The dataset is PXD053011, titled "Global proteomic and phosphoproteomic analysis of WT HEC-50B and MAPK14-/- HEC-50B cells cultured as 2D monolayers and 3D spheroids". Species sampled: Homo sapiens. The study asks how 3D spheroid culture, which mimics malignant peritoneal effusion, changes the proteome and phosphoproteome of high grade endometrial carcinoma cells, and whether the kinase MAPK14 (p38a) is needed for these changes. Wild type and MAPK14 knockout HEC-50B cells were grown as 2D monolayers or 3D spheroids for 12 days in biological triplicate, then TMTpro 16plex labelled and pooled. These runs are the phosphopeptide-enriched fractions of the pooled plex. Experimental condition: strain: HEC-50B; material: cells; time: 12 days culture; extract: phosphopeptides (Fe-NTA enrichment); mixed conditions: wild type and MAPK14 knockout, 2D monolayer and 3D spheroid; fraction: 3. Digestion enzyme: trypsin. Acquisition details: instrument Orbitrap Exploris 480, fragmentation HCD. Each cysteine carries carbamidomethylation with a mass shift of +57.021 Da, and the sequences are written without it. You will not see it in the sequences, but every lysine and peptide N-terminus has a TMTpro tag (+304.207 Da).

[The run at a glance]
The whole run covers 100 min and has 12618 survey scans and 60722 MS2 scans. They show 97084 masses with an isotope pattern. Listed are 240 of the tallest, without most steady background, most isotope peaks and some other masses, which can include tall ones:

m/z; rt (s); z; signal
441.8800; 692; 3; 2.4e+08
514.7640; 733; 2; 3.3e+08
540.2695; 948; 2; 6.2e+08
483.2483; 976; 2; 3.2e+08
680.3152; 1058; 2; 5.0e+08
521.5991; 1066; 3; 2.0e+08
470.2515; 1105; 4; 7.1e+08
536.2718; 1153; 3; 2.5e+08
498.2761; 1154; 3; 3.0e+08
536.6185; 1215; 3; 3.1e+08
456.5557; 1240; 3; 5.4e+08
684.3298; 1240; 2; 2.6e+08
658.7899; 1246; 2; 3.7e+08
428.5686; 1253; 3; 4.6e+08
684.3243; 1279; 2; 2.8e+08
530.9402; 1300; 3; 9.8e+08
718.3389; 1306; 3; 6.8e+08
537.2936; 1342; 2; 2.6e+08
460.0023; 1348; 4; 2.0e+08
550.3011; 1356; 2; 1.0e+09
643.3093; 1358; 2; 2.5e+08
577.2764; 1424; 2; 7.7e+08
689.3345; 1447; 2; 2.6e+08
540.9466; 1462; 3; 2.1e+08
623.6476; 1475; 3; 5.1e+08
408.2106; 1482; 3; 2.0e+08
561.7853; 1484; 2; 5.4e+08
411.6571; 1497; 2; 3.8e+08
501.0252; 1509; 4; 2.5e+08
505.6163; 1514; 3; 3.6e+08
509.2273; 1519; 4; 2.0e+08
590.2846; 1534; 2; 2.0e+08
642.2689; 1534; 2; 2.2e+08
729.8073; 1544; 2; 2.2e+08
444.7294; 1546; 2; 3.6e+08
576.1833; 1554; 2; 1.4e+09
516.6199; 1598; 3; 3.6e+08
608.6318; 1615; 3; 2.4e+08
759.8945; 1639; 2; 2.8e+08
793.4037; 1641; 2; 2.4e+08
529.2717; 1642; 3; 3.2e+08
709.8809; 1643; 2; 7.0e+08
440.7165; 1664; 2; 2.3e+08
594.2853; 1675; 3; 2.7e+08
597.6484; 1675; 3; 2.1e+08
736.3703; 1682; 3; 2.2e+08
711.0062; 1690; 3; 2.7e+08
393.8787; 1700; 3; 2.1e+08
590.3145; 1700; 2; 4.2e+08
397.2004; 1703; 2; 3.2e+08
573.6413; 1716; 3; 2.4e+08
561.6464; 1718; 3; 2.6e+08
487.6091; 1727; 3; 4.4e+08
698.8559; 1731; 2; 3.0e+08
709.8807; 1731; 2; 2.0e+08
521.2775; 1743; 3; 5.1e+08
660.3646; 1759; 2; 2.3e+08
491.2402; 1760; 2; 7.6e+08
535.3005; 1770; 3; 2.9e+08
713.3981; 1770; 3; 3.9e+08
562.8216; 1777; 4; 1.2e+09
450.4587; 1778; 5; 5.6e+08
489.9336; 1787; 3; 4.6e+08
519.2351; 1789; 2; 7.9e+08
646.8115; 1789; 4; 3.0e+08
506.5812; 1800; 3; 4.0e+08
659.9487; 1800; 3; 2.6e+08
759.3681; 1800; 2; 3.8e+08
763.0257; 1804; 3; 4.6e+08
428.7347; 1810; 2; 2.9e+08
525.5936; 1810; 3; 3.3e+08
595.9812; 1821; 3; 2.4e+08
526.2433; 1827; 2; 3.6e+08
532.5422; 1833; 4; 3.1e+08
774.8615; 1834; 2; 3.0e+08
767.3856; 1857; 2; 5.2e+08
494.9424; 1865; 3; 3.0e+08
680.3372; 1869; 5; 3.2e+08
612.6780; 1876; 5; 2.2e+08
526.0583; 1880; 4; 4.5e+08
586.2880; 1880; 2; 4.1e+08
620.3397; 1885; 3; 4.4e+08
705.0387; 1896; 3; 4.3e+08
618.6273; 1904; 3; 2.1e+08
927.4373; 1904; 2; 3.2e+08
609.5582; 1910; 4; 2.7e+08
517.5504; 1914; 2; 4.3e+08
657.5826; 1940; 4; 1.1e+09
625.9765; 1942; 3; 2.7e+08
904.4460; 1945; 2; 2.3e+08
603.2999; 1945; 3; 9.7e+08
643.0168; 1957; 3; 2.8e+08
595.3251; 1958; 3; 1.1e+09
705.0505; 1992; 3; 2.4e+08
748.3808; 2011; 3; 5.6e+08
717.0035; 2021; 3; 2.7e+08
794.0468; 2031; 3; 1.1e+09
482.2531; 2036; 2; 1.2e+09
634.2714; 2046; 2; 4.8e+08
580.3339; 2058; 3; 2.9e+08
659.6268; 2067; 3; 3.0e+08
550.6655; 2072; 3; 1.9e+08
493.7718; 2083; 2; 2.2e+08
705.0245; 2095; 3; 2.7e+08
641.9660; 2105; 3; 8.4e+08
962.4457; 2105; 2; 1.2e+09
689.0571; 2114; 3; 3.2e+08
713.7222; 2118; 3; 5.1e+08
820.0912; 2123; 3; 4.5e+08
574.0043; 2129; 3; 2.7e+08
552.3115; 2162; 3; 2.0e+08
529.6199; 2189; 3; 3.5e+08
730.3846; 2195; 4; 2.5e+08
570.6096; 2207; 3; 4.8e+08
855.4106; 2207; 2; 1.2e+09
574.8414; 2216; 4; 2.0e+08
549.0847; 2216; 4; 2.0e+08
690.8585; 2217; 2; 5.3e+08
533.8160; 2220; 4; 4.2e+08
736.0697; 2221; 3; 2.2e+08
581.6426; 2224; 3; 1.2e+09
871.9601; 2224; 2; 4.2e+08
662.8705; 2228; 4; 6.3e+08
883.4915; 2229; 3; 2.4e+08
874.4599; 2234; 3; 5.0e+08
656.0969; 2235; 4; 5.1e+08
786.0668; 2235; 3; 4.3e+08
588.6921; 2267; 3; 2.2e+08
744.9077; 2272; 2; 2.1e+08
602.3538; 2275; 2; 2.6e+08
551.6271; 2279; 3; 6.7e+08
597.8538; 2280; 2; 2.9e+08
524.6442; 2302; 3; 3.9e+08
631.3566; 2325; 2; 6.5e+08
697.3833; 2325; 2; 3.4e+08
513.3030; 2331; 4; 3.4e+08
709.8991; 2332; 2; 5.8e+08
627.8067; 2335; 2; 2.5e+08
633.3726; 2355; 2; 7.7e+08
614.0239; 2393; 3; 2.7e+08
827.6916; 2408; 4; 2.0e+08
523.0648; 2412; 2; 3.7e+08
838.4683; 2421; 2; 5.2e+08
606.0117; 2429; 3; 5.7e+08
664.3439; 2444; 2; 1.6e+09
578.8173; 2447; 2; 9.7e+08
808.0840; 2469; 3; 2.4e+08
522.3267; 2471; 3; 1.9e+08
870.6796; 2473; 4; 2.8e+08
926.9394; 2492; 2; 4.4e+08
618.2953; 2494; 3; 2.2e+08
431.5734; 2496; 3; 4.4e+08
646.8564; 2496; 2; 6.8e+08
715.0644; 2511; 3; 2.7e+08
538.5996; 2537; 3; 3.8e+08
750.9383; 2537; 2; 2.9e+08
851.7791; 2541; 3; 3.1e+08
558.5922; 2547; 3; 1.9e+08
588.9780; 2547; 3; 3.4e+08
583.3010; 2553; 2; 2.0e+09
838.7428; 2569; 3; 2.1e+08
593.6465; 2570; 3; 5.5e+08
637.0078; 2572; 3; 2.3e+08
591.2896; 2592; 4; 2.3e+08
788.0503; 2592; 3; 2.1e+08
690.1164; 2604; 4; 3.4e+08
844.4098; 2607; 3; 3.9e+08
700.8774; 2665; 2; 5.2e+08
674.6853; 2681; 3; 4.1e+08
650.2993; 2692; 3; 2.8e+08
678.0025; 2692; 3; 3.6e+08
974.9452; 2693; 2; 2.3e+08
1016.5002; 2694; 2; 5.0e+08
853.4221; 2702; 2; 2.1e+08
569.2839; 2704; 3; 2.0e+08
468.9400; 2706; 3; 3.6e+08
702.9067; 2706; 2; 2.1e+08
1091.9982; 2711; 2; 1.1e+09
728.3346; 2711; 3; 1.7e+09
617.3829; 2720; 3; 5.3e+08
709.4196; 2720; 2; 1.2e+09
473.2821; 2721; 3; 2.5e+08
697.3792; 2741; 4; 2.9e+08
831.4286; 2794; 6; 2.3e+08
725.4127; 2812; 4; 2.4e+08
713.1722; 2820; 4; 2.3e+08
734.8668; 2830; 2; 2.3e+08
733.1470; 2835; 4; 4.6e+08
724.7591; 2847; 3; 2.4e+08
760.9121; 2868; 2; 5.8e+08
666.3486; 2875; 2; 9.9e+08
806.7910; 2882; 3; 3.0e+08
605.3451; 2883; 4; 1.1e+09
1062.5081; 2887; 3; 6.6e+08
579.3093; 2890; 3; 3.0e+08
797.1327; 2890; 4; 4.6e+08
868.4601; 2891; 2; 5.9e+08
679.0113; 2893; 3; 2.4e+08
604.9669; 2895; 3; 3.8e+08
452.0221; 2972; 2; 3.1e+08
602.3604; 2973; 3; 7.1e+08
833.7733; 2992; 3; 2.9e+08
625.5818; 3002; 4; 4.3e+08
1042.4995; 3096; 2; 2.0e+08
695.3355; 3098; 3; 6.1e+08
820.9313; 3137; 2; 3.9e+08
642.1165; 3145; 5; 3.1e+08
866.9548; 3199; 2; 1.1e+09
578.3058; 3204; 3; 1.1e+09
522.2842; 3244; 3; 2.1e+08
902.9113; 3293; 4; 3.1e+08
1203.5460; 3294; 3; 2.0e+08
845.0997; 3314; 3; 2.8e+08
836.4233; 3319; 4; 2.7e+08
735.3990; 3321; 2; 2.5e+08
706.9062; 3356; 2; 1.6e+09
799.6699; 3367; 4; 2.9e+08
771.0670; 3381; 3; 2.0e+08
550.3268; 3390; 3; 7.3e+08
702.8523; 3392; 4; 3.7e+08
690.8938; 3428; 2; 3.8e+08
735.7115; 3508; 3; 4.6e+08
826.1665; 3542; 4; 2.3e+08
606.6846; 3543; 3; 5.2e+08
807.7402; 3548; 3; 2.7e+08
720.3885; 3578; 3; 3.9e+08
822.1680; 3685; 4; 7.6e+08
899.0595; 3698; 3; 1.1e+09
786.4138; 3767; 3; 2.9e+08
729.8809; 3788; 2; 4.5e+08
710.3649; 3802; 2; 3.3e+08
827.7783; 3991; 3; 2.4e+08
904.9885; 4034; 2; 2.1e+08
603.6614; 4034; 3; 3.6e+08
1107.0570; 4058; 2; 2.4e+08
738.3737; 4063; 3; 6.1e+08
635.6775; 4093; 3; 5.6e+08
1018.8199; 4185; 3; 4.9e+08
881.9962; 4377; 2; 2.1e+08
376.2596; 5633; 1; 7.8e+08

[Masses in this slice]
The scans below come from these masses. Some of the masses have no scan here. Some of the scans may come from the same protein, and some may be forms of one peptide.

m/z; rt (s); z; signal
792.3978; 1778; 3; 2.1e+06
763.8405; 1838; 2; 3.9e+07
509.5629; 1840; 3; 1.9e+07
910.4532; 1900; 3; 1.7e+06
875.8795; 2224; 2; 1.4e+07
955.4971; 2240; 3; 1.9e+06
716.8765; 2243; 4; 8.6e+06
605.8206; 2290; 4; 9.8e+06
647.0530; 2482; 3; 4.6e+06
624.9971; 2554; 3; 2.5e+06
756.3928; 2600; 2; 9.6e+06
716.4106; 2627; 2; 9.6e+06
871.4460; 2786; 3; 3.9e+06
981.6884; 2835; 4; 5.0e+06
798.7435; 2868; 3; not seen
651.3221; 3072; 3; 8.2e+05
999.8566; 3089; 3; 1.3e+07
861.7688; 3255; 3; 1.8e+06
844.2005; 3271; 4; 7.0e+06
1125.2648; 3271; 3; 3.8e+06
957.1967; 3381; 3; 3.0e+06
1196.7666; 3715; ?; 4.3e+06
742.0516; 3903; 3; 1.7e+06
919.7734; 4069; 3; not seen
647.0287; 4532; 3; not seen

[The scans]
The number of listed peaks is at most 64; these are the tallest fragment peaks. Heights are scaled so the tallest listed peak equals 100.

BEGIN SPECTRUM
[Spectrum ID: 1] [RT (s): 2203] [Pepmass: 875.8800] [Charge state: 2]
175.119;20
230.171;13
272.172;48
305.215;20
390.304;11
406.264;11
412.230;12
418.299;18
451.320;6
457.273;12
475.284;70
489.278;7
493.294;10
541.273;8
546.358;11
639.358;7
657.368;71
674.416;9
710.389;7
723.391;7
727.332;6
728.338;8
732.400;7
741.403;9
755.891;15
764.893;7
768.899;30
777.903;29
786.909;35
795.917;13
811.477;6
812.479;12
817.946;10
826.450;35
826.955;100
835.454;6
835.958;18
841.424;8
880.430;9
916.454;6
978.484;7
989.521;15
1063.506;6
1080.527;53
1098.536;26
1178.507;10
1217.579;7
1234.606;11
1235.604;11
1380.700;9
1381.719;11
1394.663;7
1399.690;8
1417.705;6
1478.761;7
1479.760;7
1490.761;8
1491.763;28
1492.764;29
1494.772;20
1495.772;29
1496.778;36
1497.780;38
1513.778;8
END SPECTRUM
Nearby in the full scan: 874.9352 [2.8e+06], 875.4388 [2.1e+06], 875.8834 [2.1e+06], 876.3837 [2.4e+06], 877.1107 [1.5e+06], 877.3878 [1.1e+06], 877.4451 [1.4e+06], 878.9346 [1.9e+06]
Candidates, best first: {"TS[Phospho]PPCS[Phospho]PANLSR": 0.90}
Protein: Choline-phosphate cytidylyltransferase A (PCYT1A, P49585)
Peaks accounted for: 657.368 y6 | 475.284 b2-H3PO4 | 1080.527 y10-H3PO4 | 305.215 tag ion | 175.119 y1 | 406.264 b1 | 1178.507 y10 | 489.278 y4 | 639.358 y6-H2O

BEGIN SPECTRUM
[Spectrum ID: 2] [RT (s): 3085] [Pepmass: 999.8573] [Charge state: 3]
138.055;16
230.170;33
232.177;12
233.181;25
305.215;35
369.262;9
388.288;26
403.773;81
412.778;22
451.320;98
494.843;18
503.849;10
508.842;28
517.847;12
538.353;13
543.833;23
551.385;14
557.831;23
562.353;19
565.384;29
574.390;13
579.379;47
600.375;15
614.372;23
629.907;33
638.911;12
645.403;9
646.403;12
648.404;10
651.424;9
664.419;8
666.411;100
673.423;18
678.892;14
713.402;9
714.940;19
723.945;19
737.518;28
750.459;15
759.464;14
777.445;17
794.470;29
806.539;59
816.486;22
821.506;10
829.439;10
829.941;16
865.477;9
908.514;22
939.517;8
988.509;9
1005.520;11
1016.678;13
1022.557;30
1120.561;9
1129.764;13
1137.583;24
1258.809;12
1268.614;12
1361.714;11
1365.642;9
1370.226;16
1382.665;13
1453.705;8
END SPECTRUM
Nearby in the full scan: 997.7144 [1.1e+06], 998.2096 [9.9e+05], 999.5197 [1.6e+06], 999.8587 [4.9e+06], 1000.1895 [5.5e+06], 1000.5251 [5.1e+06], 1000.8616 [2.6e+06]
Candidates, best first: {"KS[Phospho]PLIESTANMDNNQSQK": 0.99}
Protein: Protein phosphatase 1 regulatory subunit 12A (PPP1R12A, O14974)
Peaks accounted for: 666.411 y3 | 451.320 y1 | 403.773 b2-H3PO4++ | 806.539 b2-H3PO4 | 579.379 y2 | 305.215 tag ion | 629.907 b6-H3PO4++ | 1022.557 y6 | 794.470 y4 | 565.384 b5-H3PO4++ | 508.842 b4-H3PO4++ | 737.518 b1 | 1137.583 y7 | 614.372 b5++ | 557.831 b4++ | 816.486 b10-H3PO4++ | 908.514 y5 | 562.353 y2-NH3 | 723.945 b8-H3PO4++ | 673.423 b7-H3PO4++ | 777.445 y4-NH3 | 678.892 b6++ | 759.464 b9-H3PO4++ | 1129.764 b5-H3PO4 | 1016.678 b4-H3PO4 | 1382.665 y9 | 1258.809 b6-H3PO4 | 1268.614 y8 | 1005.520 y6-NH3 | 648.404 y3-H2O | 1365.642 y9-NH3 | 369.262 b1++ | 865.477 b10++ | 1120.561 y7-NH3 | 988.509 b12++ | 713.402 b7-H2O++ | 939.517 b12-H3PO4++ | 1453.705 y10

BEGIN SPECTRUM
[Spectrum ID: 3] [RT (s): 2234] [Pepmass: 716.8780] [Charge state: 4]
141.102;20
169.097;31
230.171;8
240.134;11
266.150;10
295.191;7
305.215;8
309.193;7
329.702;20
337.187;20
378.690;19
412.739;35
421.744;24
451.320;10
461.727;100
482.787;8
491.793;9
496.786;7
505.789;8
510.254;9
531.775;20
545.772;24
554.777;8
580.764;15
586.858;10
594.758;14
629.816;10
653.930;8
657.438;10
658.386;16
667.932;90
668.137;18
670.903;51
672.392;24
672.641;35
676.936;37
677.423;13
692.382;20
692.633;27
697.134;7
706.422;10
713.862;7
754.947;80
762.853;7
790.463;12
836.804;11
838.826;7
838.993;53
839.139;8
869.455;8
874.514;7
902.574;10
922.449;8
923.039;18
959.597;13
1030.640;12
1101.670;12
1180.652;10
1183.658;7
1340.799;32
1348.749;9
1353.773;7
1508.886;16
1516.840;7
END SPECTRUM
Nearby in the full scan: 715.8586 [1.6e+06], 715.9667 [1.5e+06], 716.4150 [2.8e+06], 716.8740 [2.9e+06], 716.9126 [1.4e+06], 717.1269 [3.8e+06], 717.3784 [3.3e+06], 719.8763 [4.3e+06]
Candidates, best first: {"QRS[Phospho]PS[Phospho]PAPAPAPAAAAGPPTRK": 0.98}
Protein: Splicing factor, arginine/serine-rich 19 (SCAF1, Q9H7N4)
Peaks accounted for: 461.727 b5-H3PO4++ | 754.947 y13++ | 838.993 y15++ | 670.903 y11++ | 1340.799 y11 | 169.097 internal PA | 692.633 precursor-H3PO4++++ isotope | 545.772 b7-H3PO4++ | 141.102 internal PA-CO | 329.702 b3-H3PO4++ | 337.187 internal PAPA | 692.382 precursor-H3PO4++++ | 378.690 b3++ | 923.039 y17++ | 1508.886 y13 | 594.758 b7++ | 959.597 y6 | 1030.640 y7 | 1101.670 y8 | 790.463 y14++ | 240.134 internal APA | 586.858 y9++ | 266.150 internal PAP | 706.422 y12++ | 902.574 y5 | 629.816 b9-H3PO4++ | 451.320 y1 | 510.254 b6-H3PO4++ | 305.215 tag ion | 922.449 b5-H3PO4 | 874.514 y16++ | 762.853 b11++ | 713.862 b11-H3PO4++ | 295.191 b2++

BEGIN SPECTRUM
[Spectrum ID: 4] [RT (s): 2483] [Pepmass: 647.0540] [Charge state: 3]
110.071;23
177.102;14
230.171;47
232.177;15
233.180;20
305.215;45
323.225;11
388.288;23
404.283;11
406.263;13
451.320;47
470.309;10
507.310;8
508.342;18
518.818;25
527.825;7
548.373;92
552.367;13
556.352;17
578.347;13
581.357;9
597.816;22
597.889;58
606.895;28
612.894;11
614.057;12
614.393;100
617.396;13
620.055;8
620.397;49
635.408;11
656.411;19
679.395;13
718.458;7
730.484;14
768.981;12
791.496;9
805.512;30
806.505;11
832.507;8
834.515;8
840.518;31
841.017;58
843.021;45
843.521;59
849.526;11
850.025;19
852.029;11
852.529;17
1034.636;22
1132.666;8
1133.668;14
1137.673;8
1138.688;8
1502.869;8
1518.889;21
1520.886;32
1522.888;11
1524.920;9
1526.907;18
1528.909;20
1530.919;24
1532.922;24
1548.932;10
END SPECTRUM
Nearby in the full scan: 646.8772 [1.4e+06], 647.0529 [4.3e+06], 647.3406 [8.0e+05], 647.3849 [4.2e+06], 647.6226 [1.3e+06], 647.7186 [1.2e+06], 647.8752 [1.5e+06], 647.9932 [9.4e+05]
Candidates, best first: {"TTATKIS[Phospho]PK": 0.99}
Protein: Protein phosphatase 1 regulatory subunit 12A (PPP1R12A, O14974)
Peaks accounted for: 614.393 precursor-H3PO4+++ | 548.373 y2 | 451.320 y1 | 305.215 tag ion | 556.352 b5++ | 730.484 y4-H3PO4 | 406.263 b1 | 679.395 b4 | 578.347 b3 | 617.396 y3-H3PO4 | 612.894 b6++ | 507.310 b2 | 718.458 y8-H3PO4++

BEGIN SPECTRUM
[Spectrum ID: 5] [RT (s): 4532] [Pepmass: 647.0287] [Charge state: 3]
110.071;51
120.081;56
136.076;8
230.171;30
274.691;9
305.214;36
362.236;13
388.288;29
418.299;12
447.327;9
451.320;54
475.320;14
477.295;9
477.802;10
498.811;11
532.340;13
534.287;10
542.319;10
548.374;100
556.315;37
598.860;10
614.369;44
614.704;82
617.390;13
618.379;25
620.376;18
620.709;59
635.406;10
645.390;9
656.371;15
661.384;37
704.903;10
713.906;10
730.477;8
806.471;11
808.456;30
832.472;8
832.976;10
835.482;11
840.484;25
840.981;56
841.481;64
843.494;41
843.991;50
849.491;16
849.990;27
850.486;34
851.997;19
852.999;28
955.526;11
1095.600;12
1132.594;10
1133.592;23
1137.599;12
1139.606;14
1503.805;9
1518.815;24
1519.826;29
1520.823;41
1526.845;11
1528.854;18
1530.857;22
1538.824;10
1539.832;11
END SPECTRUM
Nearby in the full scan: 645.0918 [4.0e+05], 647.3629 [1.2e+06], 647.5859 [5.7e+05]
Candidates, best first: {"GIGEFFRLS[Phospho]PK": 0.99}
Protein: PCNA-associated factor (PCLAF, Q15004)
Peaks accounted for: 548.374 y2 | 614.704 precursor-H3PO4+++ isotope | 120.081 imm(F) | 451.320 y1 | 614.369 precursor-H3PO4+++ | 661.384 b4 | 556.315 b7++ | 305.214 tag ion | 808.456 b5 | 475.320 b2 | 362.236 b1 | 617.390 y3-H3PO4 | 532.340 b3 | 955.526 b6 | 274.691 y2++ | 447.327 a2 | 730.477 y4-H3PO4

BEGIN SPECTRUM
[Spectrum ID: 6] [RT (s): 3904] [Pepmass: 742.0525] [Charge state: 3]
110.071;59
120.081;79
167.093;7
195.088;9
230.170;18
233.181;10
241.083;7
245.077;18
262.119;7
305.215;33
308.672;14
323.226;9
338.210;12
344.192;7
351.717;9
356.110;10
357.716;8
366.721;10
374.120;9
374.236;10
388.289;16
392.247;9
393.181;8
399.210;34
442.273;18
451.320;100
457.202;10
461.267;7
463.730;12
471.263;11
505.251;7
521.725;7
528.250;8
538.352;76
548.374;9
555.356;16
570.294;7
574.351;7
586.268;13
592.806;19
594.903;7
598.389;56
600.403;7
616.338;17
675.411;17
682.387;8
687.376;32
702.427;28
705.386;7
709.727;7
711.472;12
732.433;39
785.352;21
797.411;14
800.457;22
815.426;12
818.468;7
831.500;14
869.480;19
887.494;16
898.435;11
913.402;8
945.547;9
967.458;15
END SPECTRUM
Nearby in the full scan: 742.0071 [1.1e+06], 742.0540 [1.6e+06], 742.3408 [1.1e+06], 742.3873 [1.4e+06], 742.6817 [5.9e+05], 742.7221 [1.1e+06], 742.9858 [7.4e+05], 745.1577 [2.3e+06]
Candidates, best first: {"S[Phospho]QNAISFFNVGHSK": 0.99}
Protein: Oxysterol-binding protein-related protein 11 (OSBPL11, Q9BXB4)
Peaks accounted for: 451.320 y1 | 120.081 imm(F) | 538.352 y2 | 110.071 imm(H) | 732.433 y4 | 305.215 tag ion | 687.376 b4-H3PO4 | 800.457 b5-H3PO4 | 785.352 b4 | 675.411 y3 | 616.338 b3-H3PO4 | 887.494 b6-H3PO4 | 967.458 b6-H2O | 831.500 y5 | 338.210 y3++ | 898.435 b5 | 366.721 y4++ | 195.088 internal GH | 945.547 y6 | 357.716 y4-H2O++ | 262.119 internal FN | 167.093 internal GH-CO

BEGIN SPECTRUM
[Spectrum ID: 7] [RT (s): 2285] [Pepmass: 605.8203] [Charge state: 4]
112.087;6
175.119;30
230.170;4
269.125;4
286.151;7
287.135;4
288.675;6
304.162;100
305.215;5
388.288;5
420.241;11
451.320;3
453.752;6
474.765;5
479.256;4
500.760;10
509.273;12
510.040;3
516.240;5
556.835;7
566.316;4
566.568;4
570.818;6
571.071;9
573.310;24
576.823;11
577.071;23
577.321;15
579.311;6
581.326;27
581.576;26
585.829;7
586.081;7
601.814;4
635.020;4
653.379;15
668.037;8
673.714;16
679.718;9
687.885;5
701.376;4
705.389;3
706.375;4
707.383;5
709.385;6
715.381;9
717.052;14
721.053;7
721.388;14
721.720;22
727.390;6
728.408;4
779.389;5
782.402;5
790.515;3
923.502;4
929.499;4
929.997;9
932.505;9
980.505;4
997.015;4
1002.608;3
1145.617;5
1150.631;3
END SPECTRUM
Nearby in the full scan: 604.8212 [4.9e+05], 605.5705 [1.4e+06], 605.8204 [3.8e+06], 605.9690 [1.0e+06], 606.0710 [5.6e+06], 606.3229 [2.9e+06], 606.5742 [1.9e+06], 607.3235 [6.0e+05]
Candidates, best first: {"DRESRS[Phospho]PFLKPDER": 0.98}
Protein: Splicing factor, arginine/serine-rich 19 (SCAF1, Q9H7N4)
Peaks accounted for: 304.162 y2 | 175.119 y1 | 581.326 precursor-H3PO4++++ | 581.576 precursor-H3PO4++++ isotope | 653.379 y8++ | 509.273 b6-H3PO4++ | 420.241 b1 | 668.037 b11+++ | 286.151 y2-H2O | 112.087 imm(R-NH3) | 288.675 b2++ | 516.240 y4 | 474.765 b5++ | 687.885 b9-H3PO4++ | 305.215 tag ion | 706.375 b12+++ | 287.135 y2-NH3 | 705.389 b3 | 790.515 internal PFLK

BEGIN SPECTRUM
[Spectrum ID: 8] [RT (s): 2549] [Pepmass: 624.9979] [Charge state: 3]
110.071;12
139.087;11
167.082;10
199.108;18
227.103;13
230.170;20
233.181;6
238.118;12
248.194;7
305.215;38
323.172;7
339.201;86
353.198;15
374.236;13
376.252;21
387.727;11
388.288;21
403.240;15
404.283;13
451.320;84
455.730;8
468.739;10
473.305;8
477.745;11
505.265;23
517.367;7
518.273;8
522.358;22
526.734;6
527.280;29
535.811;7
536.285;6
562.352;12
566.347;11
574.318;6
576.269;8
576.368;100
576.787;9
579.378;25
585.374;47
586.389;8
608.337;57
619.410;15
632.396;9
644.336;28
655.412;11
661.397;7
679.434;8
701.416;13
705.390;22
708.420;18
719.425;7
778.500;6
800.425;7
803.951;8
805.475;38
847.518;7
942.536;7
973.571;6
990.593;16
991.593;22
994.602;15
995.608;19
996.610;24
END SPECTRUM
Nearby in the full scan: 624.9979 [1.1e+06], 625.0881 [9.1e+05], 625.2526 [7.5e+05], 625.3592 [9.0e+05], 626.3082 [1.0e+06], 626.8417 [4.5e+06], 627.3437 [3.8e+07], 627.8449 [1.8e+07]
Candidates, best first: {"AYS[Phospho]PPPAPEQK": 0.99}
Protein: Splicing factor, arginine/serine-rich 19 (SCAF1, Q9H7N4)
Peaks accounted for: 451.320 y1 | 608.337 b3-H3PO4 | 805.475 y4 | 305.215 tag ion | 579.378 y2 | 705.390 b4-H3PO4 | 376.252 b1 | 708.420 y3 | 403.240 y4++ | 562.352 y2-NH3 | 535.811 y7++ | 973.571 y6

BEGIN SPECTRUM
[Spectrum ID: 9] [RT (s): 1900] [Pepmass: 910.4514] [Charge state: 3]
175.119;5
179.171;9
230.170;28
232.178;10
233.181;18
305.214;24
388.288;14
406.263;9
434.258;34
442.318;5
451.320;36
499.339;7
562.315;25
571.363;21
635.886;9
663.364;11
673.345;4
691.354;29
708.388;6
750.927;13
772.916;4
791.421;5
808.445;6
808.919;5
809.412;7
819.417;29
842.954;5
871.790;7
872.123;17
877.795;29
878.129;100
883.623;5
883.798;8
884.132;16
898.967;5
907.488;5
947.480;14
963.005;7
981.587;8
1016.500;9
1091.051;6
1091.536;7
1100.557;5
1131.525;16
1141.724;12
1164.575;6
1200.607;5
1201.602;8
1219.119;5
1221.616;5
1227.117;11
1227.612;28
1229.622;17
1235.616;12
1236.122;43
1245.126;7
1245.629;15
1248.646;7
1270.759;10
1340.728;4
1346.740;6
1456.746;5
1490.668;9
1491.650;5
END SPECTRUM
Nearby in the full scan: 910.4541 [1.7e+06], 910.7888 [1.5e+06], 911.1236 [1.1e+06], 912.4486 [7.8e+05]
Candidates, best first: {"EQEQQS[Phospho]DTEEGSNKK": 0.98}
Protein: Protein phosphatase 1 regulatory subunit 12A (PPP1R12A, O14974)
Peaks accounted for: 451.320 y1 | 434.258 b1 | 691.354 b3 | 819.417 b4 | 877.795 precursor-H3PO4+++ | 562.315 b2 | 305.214 tag ion | 571.363 y5++ | 1131.525 b7-H3PO4 | 947.480 b5 | 750.927 y8++ | 1141.724 y5 | 663.364 a3 | 1270.759 y6 | 1016.500 b6-H3PO4 | 1490.668 b10-H3PO4 | 406.263 a1 | 635.886 y6++ | 499.339 y3++ | 808.445 y9++ | 883.623 y2 | 791.421 a4 | 842.954 y10-H3PO4++ | 442.318 y2++ | 673.345 b3-H2O

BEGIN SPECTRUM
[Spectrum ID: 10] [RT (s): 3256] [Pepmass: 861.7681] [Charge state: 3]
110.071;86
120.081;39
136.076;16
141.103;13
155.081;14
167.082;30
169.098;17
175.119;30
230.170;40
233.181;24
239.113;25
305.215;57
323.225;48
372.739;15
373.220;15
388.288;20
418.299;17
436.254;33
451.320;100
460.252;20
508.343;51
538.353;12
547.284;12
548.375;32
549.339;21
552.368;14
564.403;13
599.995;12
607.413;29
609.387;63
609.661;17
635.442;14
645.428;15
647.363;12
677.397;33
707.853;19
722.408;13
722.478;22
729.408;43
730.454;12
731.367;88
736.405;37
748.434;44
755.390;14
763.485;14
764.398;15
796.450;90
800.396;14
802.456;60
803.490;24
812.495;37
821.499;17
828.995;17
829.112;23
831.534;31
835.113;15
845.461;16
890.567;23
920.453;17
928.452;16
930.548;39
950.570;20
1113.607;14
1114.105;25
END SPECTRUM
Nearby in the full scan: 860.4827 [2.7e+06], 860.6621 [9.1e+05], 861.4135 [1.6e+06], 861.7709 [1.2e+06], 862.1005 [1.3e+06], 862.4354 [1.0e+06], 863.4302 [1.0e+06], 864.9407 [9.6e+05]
Candidates, best first: {"MLQAIS[Phospho]PKQS[Phospho]PSSSPTR": 0.98}
Protein: Choline-phosphate cytidylyltransferase A (PCYT1A, P49585)
Peaks accounted for: 731.367 y7 | 305.215 tag ion | 748.434 b4 | 729.408 y11-H3PO4++ | 930.548 b6-H3PO4 | 436.254 b1 | 677.397 b3 | 175.119 y1 | 829.112 precursor-H3PO4+++ | 549.339 b2 | 460.252 y4 | 928.452 y9-H3PO4 | 373.220 y3 | 800.396 y8-H3PO4 | 730.454 b8-H3PO4++ | 547.284 y5

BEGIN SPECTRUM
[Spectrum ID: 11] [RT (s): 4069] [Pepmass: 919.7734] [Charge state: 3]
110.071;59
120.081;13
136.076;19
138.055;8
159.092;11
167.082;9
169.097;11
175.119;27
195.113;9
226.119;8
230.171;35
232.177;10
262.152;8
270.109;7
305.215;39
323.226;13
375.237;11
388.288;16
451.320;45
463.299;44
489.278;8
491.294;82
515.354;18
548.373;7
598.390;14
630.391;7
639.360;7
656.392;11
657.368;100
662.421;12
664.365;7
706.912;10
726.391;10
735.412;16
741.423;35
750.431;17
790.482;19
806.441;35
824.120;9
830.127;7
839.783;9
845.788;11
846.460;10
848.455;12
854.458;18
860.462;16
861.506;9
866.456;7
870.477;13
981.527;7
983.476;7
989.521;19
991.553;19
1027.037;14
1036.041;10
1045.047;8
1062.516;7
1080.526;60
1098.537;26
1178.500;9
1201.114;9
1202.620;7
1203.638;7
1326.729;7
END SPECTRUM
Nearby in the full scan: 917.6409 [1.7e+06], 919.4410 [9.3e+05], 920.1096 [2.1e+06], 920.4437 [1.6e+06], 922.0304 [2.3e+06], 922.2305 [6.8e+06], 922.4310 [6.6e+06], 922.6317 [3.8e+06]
Against scan 1, this peptide measures about 1006.55 Da heavier. Shared peaks include that scan's y1, y4, y6 and y10.
Candidates, best first: {"WPFSGKTS[Phospho]PPCS[Phospho]PANLSR": 0.98}
Protein: Choline-phosphate cytidylyltransferase A (PCYT1A, P49585)
Peaks accounted for: 657.368 y6 | 491.294 b1 | 1080.526 y10-H3PO4 | 463.299 a1 | 305.215 tag ion | 741.423 b8-H3PO4++ | 175.119 y1 | 735.412 b3 | 120.081 imm(F) | 159.092 imm(W) | 169.097 internal PA | 656.392 b6++ | 375.237 y3 | 706.912 b7++ | 726.391 y7-H3PO4 | 195.113 internal PP | 1178.500 y10 | 489.278 y4 | 262.152 y2 | 983.476 y9-H3PO4 | 639.360 y6-H2O

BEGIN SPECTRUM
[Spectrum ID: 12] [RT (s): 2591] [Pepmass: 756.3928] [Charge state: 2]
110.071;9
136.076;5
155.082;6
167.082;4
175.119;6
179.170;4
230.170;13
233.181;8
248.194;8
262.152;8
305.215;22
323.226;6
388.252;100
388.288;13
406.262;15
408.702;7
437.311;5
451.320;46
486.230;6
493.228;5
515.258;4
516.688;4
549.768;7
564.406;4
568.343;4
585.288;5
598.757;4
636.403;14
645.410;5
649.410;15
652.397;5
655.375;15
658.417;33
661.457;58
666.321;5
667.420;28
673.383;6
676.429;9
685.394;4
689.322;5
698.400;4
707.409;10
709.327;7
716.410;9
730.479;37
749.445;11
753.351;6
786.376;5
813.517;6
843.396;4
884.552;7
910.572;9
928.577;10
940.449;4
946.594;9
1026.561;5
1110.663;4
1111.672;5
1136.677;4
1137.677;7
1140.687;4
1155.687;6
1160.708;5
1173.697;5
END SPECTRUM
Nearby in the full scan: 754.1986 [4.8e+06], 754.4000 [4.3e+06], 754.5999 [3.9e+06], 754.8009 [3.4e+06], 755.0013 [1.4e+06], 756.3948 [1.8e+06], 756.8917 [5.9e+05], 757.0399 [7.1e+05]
Candidates, best first: {"T[Phospho]PTS[Phospho]PLK": 0.75, "T[Phospho]PT[Phospho]SPIK": 0.15, "T[Phospho]PT[Phospho]SPLK": 0.05}
Protein: Protein phosphatase 1 regulatory subunit 12A (PPP1R12A, O14974) (or a close relative)
Peaks accounted for (first sequence): 661.457 y3 | 451.320 y1 | 730.479 y4-H3PO4 | 305.215 tag ion | 707.409 precursor-H3PO4++ | 928.577 y6-H3PO4 | 486.230 b1 | 753.351 b4-H3PO4 | 1026.561 y6 | 666.321 b3-H2O | 564.406 y2

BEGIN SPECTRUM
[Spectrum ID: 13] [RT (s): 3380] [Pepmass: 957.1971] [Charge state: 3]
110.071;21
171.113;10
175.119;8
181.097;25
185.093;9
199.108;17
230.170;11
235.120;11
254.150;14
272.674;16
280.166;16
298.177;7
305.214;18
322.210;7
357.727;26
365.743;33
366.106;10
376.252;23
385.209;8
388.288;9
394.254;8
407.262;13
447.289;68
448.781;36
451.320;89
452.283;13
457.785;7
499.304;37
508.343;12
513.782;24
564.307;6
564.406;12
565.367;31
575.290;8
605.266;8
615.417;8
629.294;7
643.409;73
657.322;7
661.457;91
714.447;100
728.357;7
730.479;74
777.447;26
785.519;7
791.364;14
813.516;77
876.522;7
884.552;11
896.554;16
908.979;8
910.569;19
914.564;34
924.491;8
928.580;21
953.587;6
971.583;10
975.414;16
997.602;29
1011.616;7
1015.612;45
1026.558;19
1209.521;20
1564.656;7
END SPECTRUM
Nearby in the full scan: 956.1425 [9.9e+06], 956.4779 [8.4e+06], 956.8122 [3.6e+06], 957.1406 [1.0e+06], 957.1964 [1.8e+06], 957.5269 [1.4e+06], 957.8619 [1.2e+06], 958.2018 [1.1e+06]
Candidates, best first: {"AAPVAVTTPTVSSGQATPTS[Phospho]PIK": 0.90}
Protein: Protein phosphatase 1 regulatory subunit 12A (PPP1R12A, O14974)
Peaks accounted for: 714.447 b5 | 661.457 y3 | 451.320 y1 | 813.516 b6 | 730.479 y4-H3PO4 | 643.409 b4 | 447.289 b2 | 1015.612 b8 | 914.564 b7 | 365.743 y4-H3PO4++ | 997.602 b8-H2O | 181.097 internal TP-H2O | 513.782 y6++ | 376.252 b1 | 928.580 y6-H3PO4 | 1026.558 y6 | 305.214 tag ion | 199.108 internal TP | 896.554 b7-H2O | 280.166 internal PTV-H2O | 564.406 y2 | 171.113 internal VA | 366.106 internal PTS[Phospho] | 385.209 internal PTVS | 615.417 a4 | 298.177 internal PTV | 785.519 a6 | 564.307 y7++

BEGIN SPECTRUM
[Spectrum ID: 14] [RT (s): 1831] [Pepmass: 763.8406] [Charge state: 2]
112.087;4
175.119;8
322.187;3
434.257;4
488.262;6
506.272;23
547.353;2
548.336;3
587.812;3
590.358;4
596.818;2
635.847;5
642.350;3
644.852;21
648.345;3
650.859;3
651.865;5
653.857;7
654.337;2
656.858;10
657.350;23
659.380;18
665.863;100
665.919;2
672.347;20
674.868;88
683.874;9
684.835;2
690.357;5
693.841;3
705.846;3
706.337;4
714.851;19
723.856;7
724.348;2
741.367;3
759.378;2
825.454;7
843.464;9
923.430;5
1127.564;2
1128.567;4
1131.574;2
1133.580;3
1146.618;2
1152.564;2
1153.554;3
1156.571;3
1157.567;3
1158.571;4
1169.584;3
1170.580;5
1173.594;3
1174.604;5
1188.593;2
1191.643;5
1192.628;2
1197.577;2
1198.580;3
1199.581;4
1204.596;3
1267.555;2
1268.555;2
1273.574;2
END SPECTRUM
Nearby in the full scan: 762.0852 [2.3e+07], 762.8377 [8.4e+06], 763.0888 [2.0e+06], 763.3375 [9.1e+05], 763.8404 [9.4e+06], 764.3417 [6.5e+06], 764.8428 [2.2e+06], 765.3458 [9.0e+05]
Candidates, best first: {"ERS[Phospho]PS[Phospho]PSFR": 0.95, "ERS[Phospho]PSPS[Phospho]FR": 0.05}
Protein: Choline-phosphate cytidylyltransferase A (PCYT1A, P49585)
Peaks accounted for (first sequence): 506.272 y4 | 672.347 y6-H3PO4 | 714.851 precursor-H3PO4++ | 659.380 b3-H3PO4 | 175.119 y1 | 488.262 y4-H2O | 923.430 b5-H3PO4 | 590.358 b2 | 112.087 imm(R-NH3) | 434.257 b1 | 322.187 y2

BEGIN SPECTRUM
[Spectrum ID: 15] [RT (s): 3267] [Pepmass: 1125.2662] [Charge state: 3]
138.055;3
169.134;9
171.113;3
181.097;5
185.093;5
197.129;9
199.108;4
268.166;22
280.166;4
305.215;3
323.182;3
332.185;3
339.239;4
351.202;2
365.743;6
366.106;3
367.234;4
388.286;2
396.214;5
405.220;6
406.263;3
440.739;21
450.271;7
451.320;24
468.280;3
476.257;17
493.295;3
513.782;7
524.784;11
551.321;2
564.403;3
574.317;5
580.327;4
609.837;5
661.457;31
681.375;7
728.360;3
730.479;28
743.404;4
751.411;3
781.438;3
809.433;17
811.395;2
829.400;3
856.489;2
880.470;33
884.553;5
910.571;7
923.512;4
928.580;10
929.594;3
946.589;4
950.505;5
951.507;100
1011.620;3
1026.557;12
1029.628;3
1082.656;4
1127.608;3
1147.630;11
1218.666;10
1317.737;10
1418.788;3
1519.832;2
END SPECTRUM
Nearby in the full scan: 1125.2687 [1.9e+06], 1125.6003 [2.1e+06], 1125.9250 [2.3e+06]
Compared with scan 13, the neutral mass is about 504.21 Da heavier. Recurring here: scan 13's y1, y2, y3, y6 and y6++. Moved by the same mass: scan 13's b1 to 880.470 (b6 here), b2 to 951.507 (b7 here), b4 to 1147.630 (b9 here), b5 to 1218.666 (b10 here), b6 to 1317.737 (b11 here).
Candidates, best first: {"TSSTQAAPVAVTTPTVSSGQATPTS[Phospho]PIK": 0.99}
Protein: Protein phosphatase 1 regulatory subunit 12A (PPP1R12A, O14974)
Peaks accounted for: 951.507 b7 | 880.470 b6 | 661.457 y3 | 730.479 y4-H3PO4 | 451.320 y1 | 268.166 internal APV | 809.433 b5 | 1026.557 y6 | 1147.630 b9 | 928.580 y6-H3PO4 | 1317.737 b11 | 1218.666 b10 | 197.129 internal PV | 169.134 internal PV-CO | 513.782 y6++ | 681.375 b4 | 365.743 y4-H3PO4++ | 181.097 internal TP-H2O | 367.234 internal PVAV | 923.512 a7 | 580.327 b3 | 199.108 internal TP | 305.215 tag ion | 406.263 b1 | 564.403 y2 | 1029.628 y7-H3PO4 | 1418.788 b12 | 493.295 b2 | 468.280 internal PVAVT | 171.113 internal VA | 781.438 a5 | 1127.608 y7 | 366.106 internal PTS[Phospho] | 1519.832 b13

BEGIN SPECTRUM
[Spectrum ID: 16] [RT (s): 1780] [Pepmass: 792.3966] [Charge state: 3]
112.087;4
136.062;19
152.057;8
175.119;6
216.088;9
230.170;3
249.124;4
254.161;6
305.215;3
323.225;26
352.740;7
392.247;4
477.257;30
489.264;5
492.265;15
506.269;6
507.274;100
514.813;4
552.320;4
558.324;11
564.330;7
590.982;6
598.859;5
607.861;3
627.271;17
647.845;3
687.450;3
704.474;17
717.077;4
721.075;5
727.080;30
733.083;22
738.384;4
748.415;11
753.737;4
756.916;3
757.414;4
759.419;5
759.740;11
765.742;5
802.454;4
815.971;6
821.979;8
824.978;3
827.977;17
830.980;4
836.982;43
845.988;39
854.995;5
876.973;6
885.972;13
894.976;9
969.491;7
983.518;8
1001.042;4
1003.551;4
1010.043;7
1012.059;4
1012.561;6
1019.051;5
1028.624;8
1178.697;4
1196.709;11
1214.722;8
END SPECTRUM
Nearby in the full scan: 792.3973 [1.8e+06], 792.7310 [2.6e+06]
Candidates, best first: {"SDPRGPS[Phospho]PAPASS[Phospho]PKR": 0.80, "SDPRGPS[Phospho]PAPAS[Phospho]SPKR": 0.10}
Protein: Splicing factor, arginine/serine-rich 19 (SCAF1, Q9H7N4)
Peaks accounted for (first sequence): 507.274 b2 | 704.474 y3 | 492.265 b7-H3PO4++ | 885.972 y14-H3PO4++ | 1196.709 y9-H3PO4 | 759.740 precursor-H3PO4+++ | 1028.624 y7-H3PO4 | 983.518 b7-H3PO4 | 352.740 y3++ | 175.119 y1 | 506.269 y6-H2O++ | 598.859 y9-H3PO4++ | 489.264 b2-H2O | 514.813 y7-H3PO4++ | 392.247 b1 | 112.087 imm(R-NH3) | 647.845 y9++ | 687.450 y3-NH3 | 305.215 tag ion

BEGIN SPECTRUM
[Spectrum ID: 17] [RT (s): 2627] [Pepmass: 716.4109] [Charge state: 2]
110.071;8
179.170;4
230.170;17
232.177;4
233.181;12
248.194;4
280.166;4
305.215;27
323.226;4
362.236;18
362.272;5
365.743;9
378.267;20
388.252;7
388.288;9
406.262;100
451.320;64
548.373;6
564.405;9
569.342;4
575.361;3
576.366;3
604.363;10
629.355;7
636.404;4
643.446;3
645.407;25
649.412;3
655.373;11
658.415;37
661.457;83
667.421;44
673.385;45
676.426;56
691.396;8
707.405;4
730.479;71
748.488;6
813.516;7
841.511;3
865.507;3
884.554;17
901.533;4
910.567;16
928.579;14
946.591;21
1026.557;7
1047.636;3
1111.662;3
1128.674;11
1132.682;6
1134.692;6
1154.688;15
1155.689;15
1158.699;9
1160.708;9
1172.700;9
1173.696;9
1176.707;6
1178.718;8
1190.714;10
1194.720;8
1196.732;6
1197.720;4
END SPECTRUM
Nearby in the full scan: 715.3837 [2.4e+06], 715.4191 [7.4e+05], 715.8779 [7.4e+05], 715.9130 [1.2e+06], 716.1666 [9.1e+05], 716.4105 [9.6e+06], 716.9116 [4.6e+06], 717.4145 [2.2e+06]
Relative to scan 13, this peptide measures about 1437.76 Da lighter. Shared peaks include that scan's y1, y2, y3 and y6.
Candidates, best first: {"TPTS[Phospho]PIK": 0.75, "TPTS[Phospho]PLK": 0.25}
Protein: Protein phosphatase 1 regulatory subunit 12A (PPP1R12A, O14974) (or a close relative)
Peaks accounted for (first sequence): 406.262 b1 | 661.457 y3 | 730.479 y4-H3PO4 | 451.320 y1 | 673.385 b4-H3PO4 | 667.421 precursor-H3PO4++ | 305.215 tag ion | 378.267 a1 | 928.579 y6-H3PO4 | 604.363 b3 | 365.743 y4-H3PO4++ | 564.405 y2 | 1026.557 y6 | 707.405 precursor-H2O++ | 576.366 a3 | 643.446 y3-H2O

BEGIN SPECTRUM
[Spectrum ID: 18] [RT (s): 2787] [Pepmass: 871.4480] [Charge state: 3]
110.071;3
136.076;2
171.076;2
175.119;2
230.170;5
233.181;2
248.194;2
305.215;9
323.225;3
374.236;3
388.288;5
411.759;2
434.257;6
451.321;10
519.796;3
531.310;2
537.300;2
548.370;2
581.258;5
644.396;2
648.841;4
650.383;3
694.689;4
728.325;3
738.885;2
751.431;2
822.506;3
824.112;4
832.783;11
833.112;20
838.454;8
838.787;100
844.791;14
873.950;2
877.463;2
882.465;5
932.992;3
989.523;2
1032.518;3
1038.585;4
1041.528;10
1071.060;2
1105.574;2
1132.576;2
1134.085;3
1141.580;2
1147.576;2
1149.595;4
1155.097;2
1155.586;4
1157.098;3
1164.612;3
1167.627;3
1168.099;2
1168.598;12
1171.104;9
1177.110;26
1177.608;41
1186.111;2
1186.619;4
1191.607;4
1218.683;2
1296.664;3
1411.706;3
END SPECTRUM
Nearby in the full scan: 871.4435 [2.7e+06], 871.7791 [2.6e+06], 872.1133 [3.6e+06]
Candidates, best first: {"S[Phospho]YLTPVRDEESESQRK": 0.99}
Protein: Protein phosphatase 1 regulatory subunit 12A (PPP1R12A, O14974)
Peaks accounted for: 838.787 precursor-H3PO4+++ | 451.321 y1 | 305.215 tag ion | 882.465 y12++ | 648.841 y8++ | 1038.585 y6 | 519.796 y6++ | 1032.518 b15-H3PO4++ | 1167.627 y7 | 822.506 y4 | 1411.706 y9 | 1296.664 y8 | 932.992 y13++ | 650.383 b3-H3PO4 | 411.759 y4++ | 873.950 y12-NH3++ | 751.431 b4-H3PO4 | 1071.060 y15++ | 738.885 b10-H3PO4++ | 537.300 b2-H3PO4 | 1218.683 b8-H3PO4 | 989.523 y14++ | 136.076 imm(Y)

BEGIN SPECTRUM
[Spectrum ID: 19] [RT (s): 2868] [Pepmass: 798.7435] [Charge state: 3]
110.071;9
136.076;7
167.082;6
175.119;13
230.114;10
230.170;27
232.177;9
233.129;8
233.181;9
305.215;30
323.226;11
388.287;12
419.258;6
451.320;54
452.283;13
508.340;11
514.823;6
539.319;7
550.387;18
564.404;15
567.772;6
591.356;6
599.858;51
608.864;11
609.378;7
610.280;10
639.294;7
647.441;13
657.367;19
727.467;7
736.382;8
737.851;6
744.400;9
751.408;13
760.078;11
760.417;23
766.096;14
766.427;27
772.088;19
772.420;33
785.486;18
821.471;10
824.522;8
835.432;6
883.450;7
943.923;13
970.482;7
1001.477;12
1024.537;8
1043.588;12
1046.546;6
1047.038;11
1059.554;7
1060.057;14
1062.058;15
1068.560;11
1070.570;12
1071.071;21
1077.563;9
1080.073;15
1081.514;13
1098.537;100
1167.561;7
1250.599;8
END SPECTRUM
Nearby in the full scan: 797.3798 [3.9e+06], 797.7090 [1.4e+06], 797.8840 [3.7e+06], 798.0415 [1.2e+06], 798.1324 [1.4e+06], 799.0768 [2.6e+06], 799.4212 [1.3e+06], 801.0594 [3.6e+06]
Candidates, best first: {"FSGKTS[Phospho]PPCSPANLSR": 0.98}
Protein: Choline-phosphate cytidylyltransferase A (PCYT1A, P49585)
Peaks accounted for: 1098.537 y10 | 599.858 b6-H3PO4++ | 305.215 tag ion | 657.367 y6 | 175.119 y1 | 452.283 b1 | 1081.514 y10-NH3 | 1001.477 y9 | 744.400 y7 | 539.319 b2 | 1167.561 y11-H3PO4 | 514.823 b4++

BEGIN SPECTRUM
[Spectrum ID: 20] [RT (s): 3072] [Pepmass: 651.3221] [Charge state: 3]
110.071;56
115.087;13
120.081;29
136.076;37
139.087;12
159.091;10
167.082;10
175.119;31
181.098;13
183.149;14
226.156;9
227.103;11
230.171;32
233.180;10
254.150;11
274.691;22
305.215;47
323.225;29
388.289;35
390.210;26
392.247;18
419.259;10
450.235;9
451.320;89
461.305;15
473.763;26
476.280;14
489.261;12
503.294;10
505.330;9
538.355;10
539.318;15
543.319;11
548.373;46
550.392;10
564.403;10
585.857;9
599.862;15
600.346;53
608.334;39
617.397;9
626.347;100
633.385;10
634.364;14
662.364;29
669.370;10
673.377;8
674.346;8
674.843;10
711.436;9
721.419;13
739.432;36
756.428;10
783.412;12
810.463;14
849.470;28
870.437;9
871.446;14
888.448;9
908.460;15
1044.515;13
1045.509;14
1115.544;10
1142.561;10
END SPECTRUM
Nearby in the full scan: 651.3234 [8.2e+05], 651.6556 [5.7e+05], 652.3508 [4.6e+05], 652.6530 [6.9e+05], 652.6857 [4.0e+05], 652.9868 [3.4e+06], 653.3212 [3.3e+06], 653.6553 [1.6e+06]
Candidates, best first: {"SFSLASSSNS[Phospho]PISQR": 0.95}
Protein: Oxysterol-binding protein-related protein 11 (OSBPL11, Q9BXB4)
Peaks accounted for: 626.347 b3 | 600.346 y5 | 305.215 tag ion | 608.334 b3-H2O | 739.432 b4 | 175.119 y1 | 120.081 imm(F) | 390.210 y3 | 392.247 b1 | 539.318 b2 | 810.463 b5 | 1044.515 y10-H3PO4 | 721.419 b4-H2O | 783.412 y7-H3PO4 | 669.370 y6-H3PO4 | 503.294 y4 | 1115.544 y11-H3PO4 | 870.437 y8-H3PO4 | 711.436 a4

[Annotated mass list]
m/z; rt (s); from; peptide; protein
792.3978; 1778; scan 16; SDPRGPS[Phospho]PAPASS[Phospho]PKR (site uncertain); SCAF1
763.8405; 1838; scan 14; ERS[Phospho]PS[Phospho]PSFR (site uncertain); PCYT1A
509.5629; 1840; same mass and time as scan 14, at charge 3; ERS[Phospho]PS[Phospho]PSFR (site uncertain); PCYT1A
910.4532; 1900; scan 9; EQEQQS[Phospho]DTEEGSNKK; PPP1R12A
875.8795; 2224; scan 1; TS[Phospho]PPCS[Phospho]PANLSR; PCYT1A
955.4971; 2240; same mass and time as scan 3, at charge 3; QRS[Phospho]PS[Phospho]PAPAPAPAAAAGPPTRK; SCAF1
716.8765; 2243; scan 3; QRS[Phospho]PS[Phospho]PAPAPAPAAAAGPPTRK; SCAF1
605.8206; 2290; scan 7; DRESRS[Phospho]PFLKPDER; SCAF1
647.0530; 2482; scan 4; TTATKIS[Phospho]PK; PPP1R12A
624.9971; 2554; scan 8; AYS[Phospho]PPPAPEQK; SCAF1
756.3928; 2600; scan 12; T[Phospho]PTS[Phospho]PLK (site uncertain); PPP1R12A (or a close relative)
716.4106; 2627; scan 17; TPTS[Phospho]PIK (I or L uncertain); PPP1R12A (or a close relative)
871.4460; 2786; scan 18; S[Phospho]YLTPVRDEESESQRK; PPP1R12A
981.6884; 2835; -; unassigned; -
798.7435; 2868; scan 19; FSGKTS[Phospho]PPCSPANLSR; PCYT1A
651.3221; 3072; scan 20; SFSLASSSNS[Phospho]PISQR; OSBPL11
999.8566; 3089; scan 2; KS[Phospho]PLIESTANMDNNQSQK; PPP1R12A
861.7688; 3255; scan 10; MLQAIS[Phospho]PKQS[Phospho]PSSSPTR; PCYT1A
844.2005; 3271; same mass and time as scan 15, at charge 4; TSSTQAAPVAVTTPTVSSGQATPTS[Phospho]PIK; PPP1R12A
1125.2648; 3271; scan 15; TSSTQAAPVAVTTPTVSSGQATPTS[Phospho]PIK; PPP1R12A
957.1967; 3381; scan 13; AAPVAVTTPTVSSGQATPTS[Phospho]PIK; PPP1R12A
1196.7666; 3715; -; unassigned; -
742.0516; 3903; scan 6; S[Phospho]QNAISFFNVGHSK; OSBPL11
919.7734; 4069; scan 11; WPFSGKTS[Phospho]PPCS[Phospho]PANLSR; PCYT1A
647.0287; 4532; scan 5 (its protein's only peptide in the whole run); GIGEFFRLS[Phospho]PK; PCLAF (rests on one peptide)

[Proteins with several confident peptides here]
- Scans 1, 10, 11, 14 and 19: 5 peptides of Choline-phosphate cytidylyltransferase A (PCYT1A, P49585). These scans cover residues 310-353 of its 367 residues.
- Scans 2, 4, 9, 12, 13, 15, 17 and 18: 8 peptides of Protein phosphatase 1 regulatory subunit 12A (PPP1R12A, O14974). These scans cover residues 298-315, 385-412, 416-424, 668-683 and 866-880 of its 1030 residues. 2 of the peptides could also come from a close relative.
- Scans 3, 7, 8 and 16: 4 peptides of Splicing factor, arginine/serine-rich 19 (SCAF1, Q9H7N4). These scans cover residues 237-247, 496-517, 713-728 and 869-882 of its 1312 residues.
- Scans 6 and 20: 2 peptides of Oxysterol-binding protein-related protein 11 (OSBPL11, Q9BXB4). These scans cover residues 172-186 and 189-202 of its 747 residues.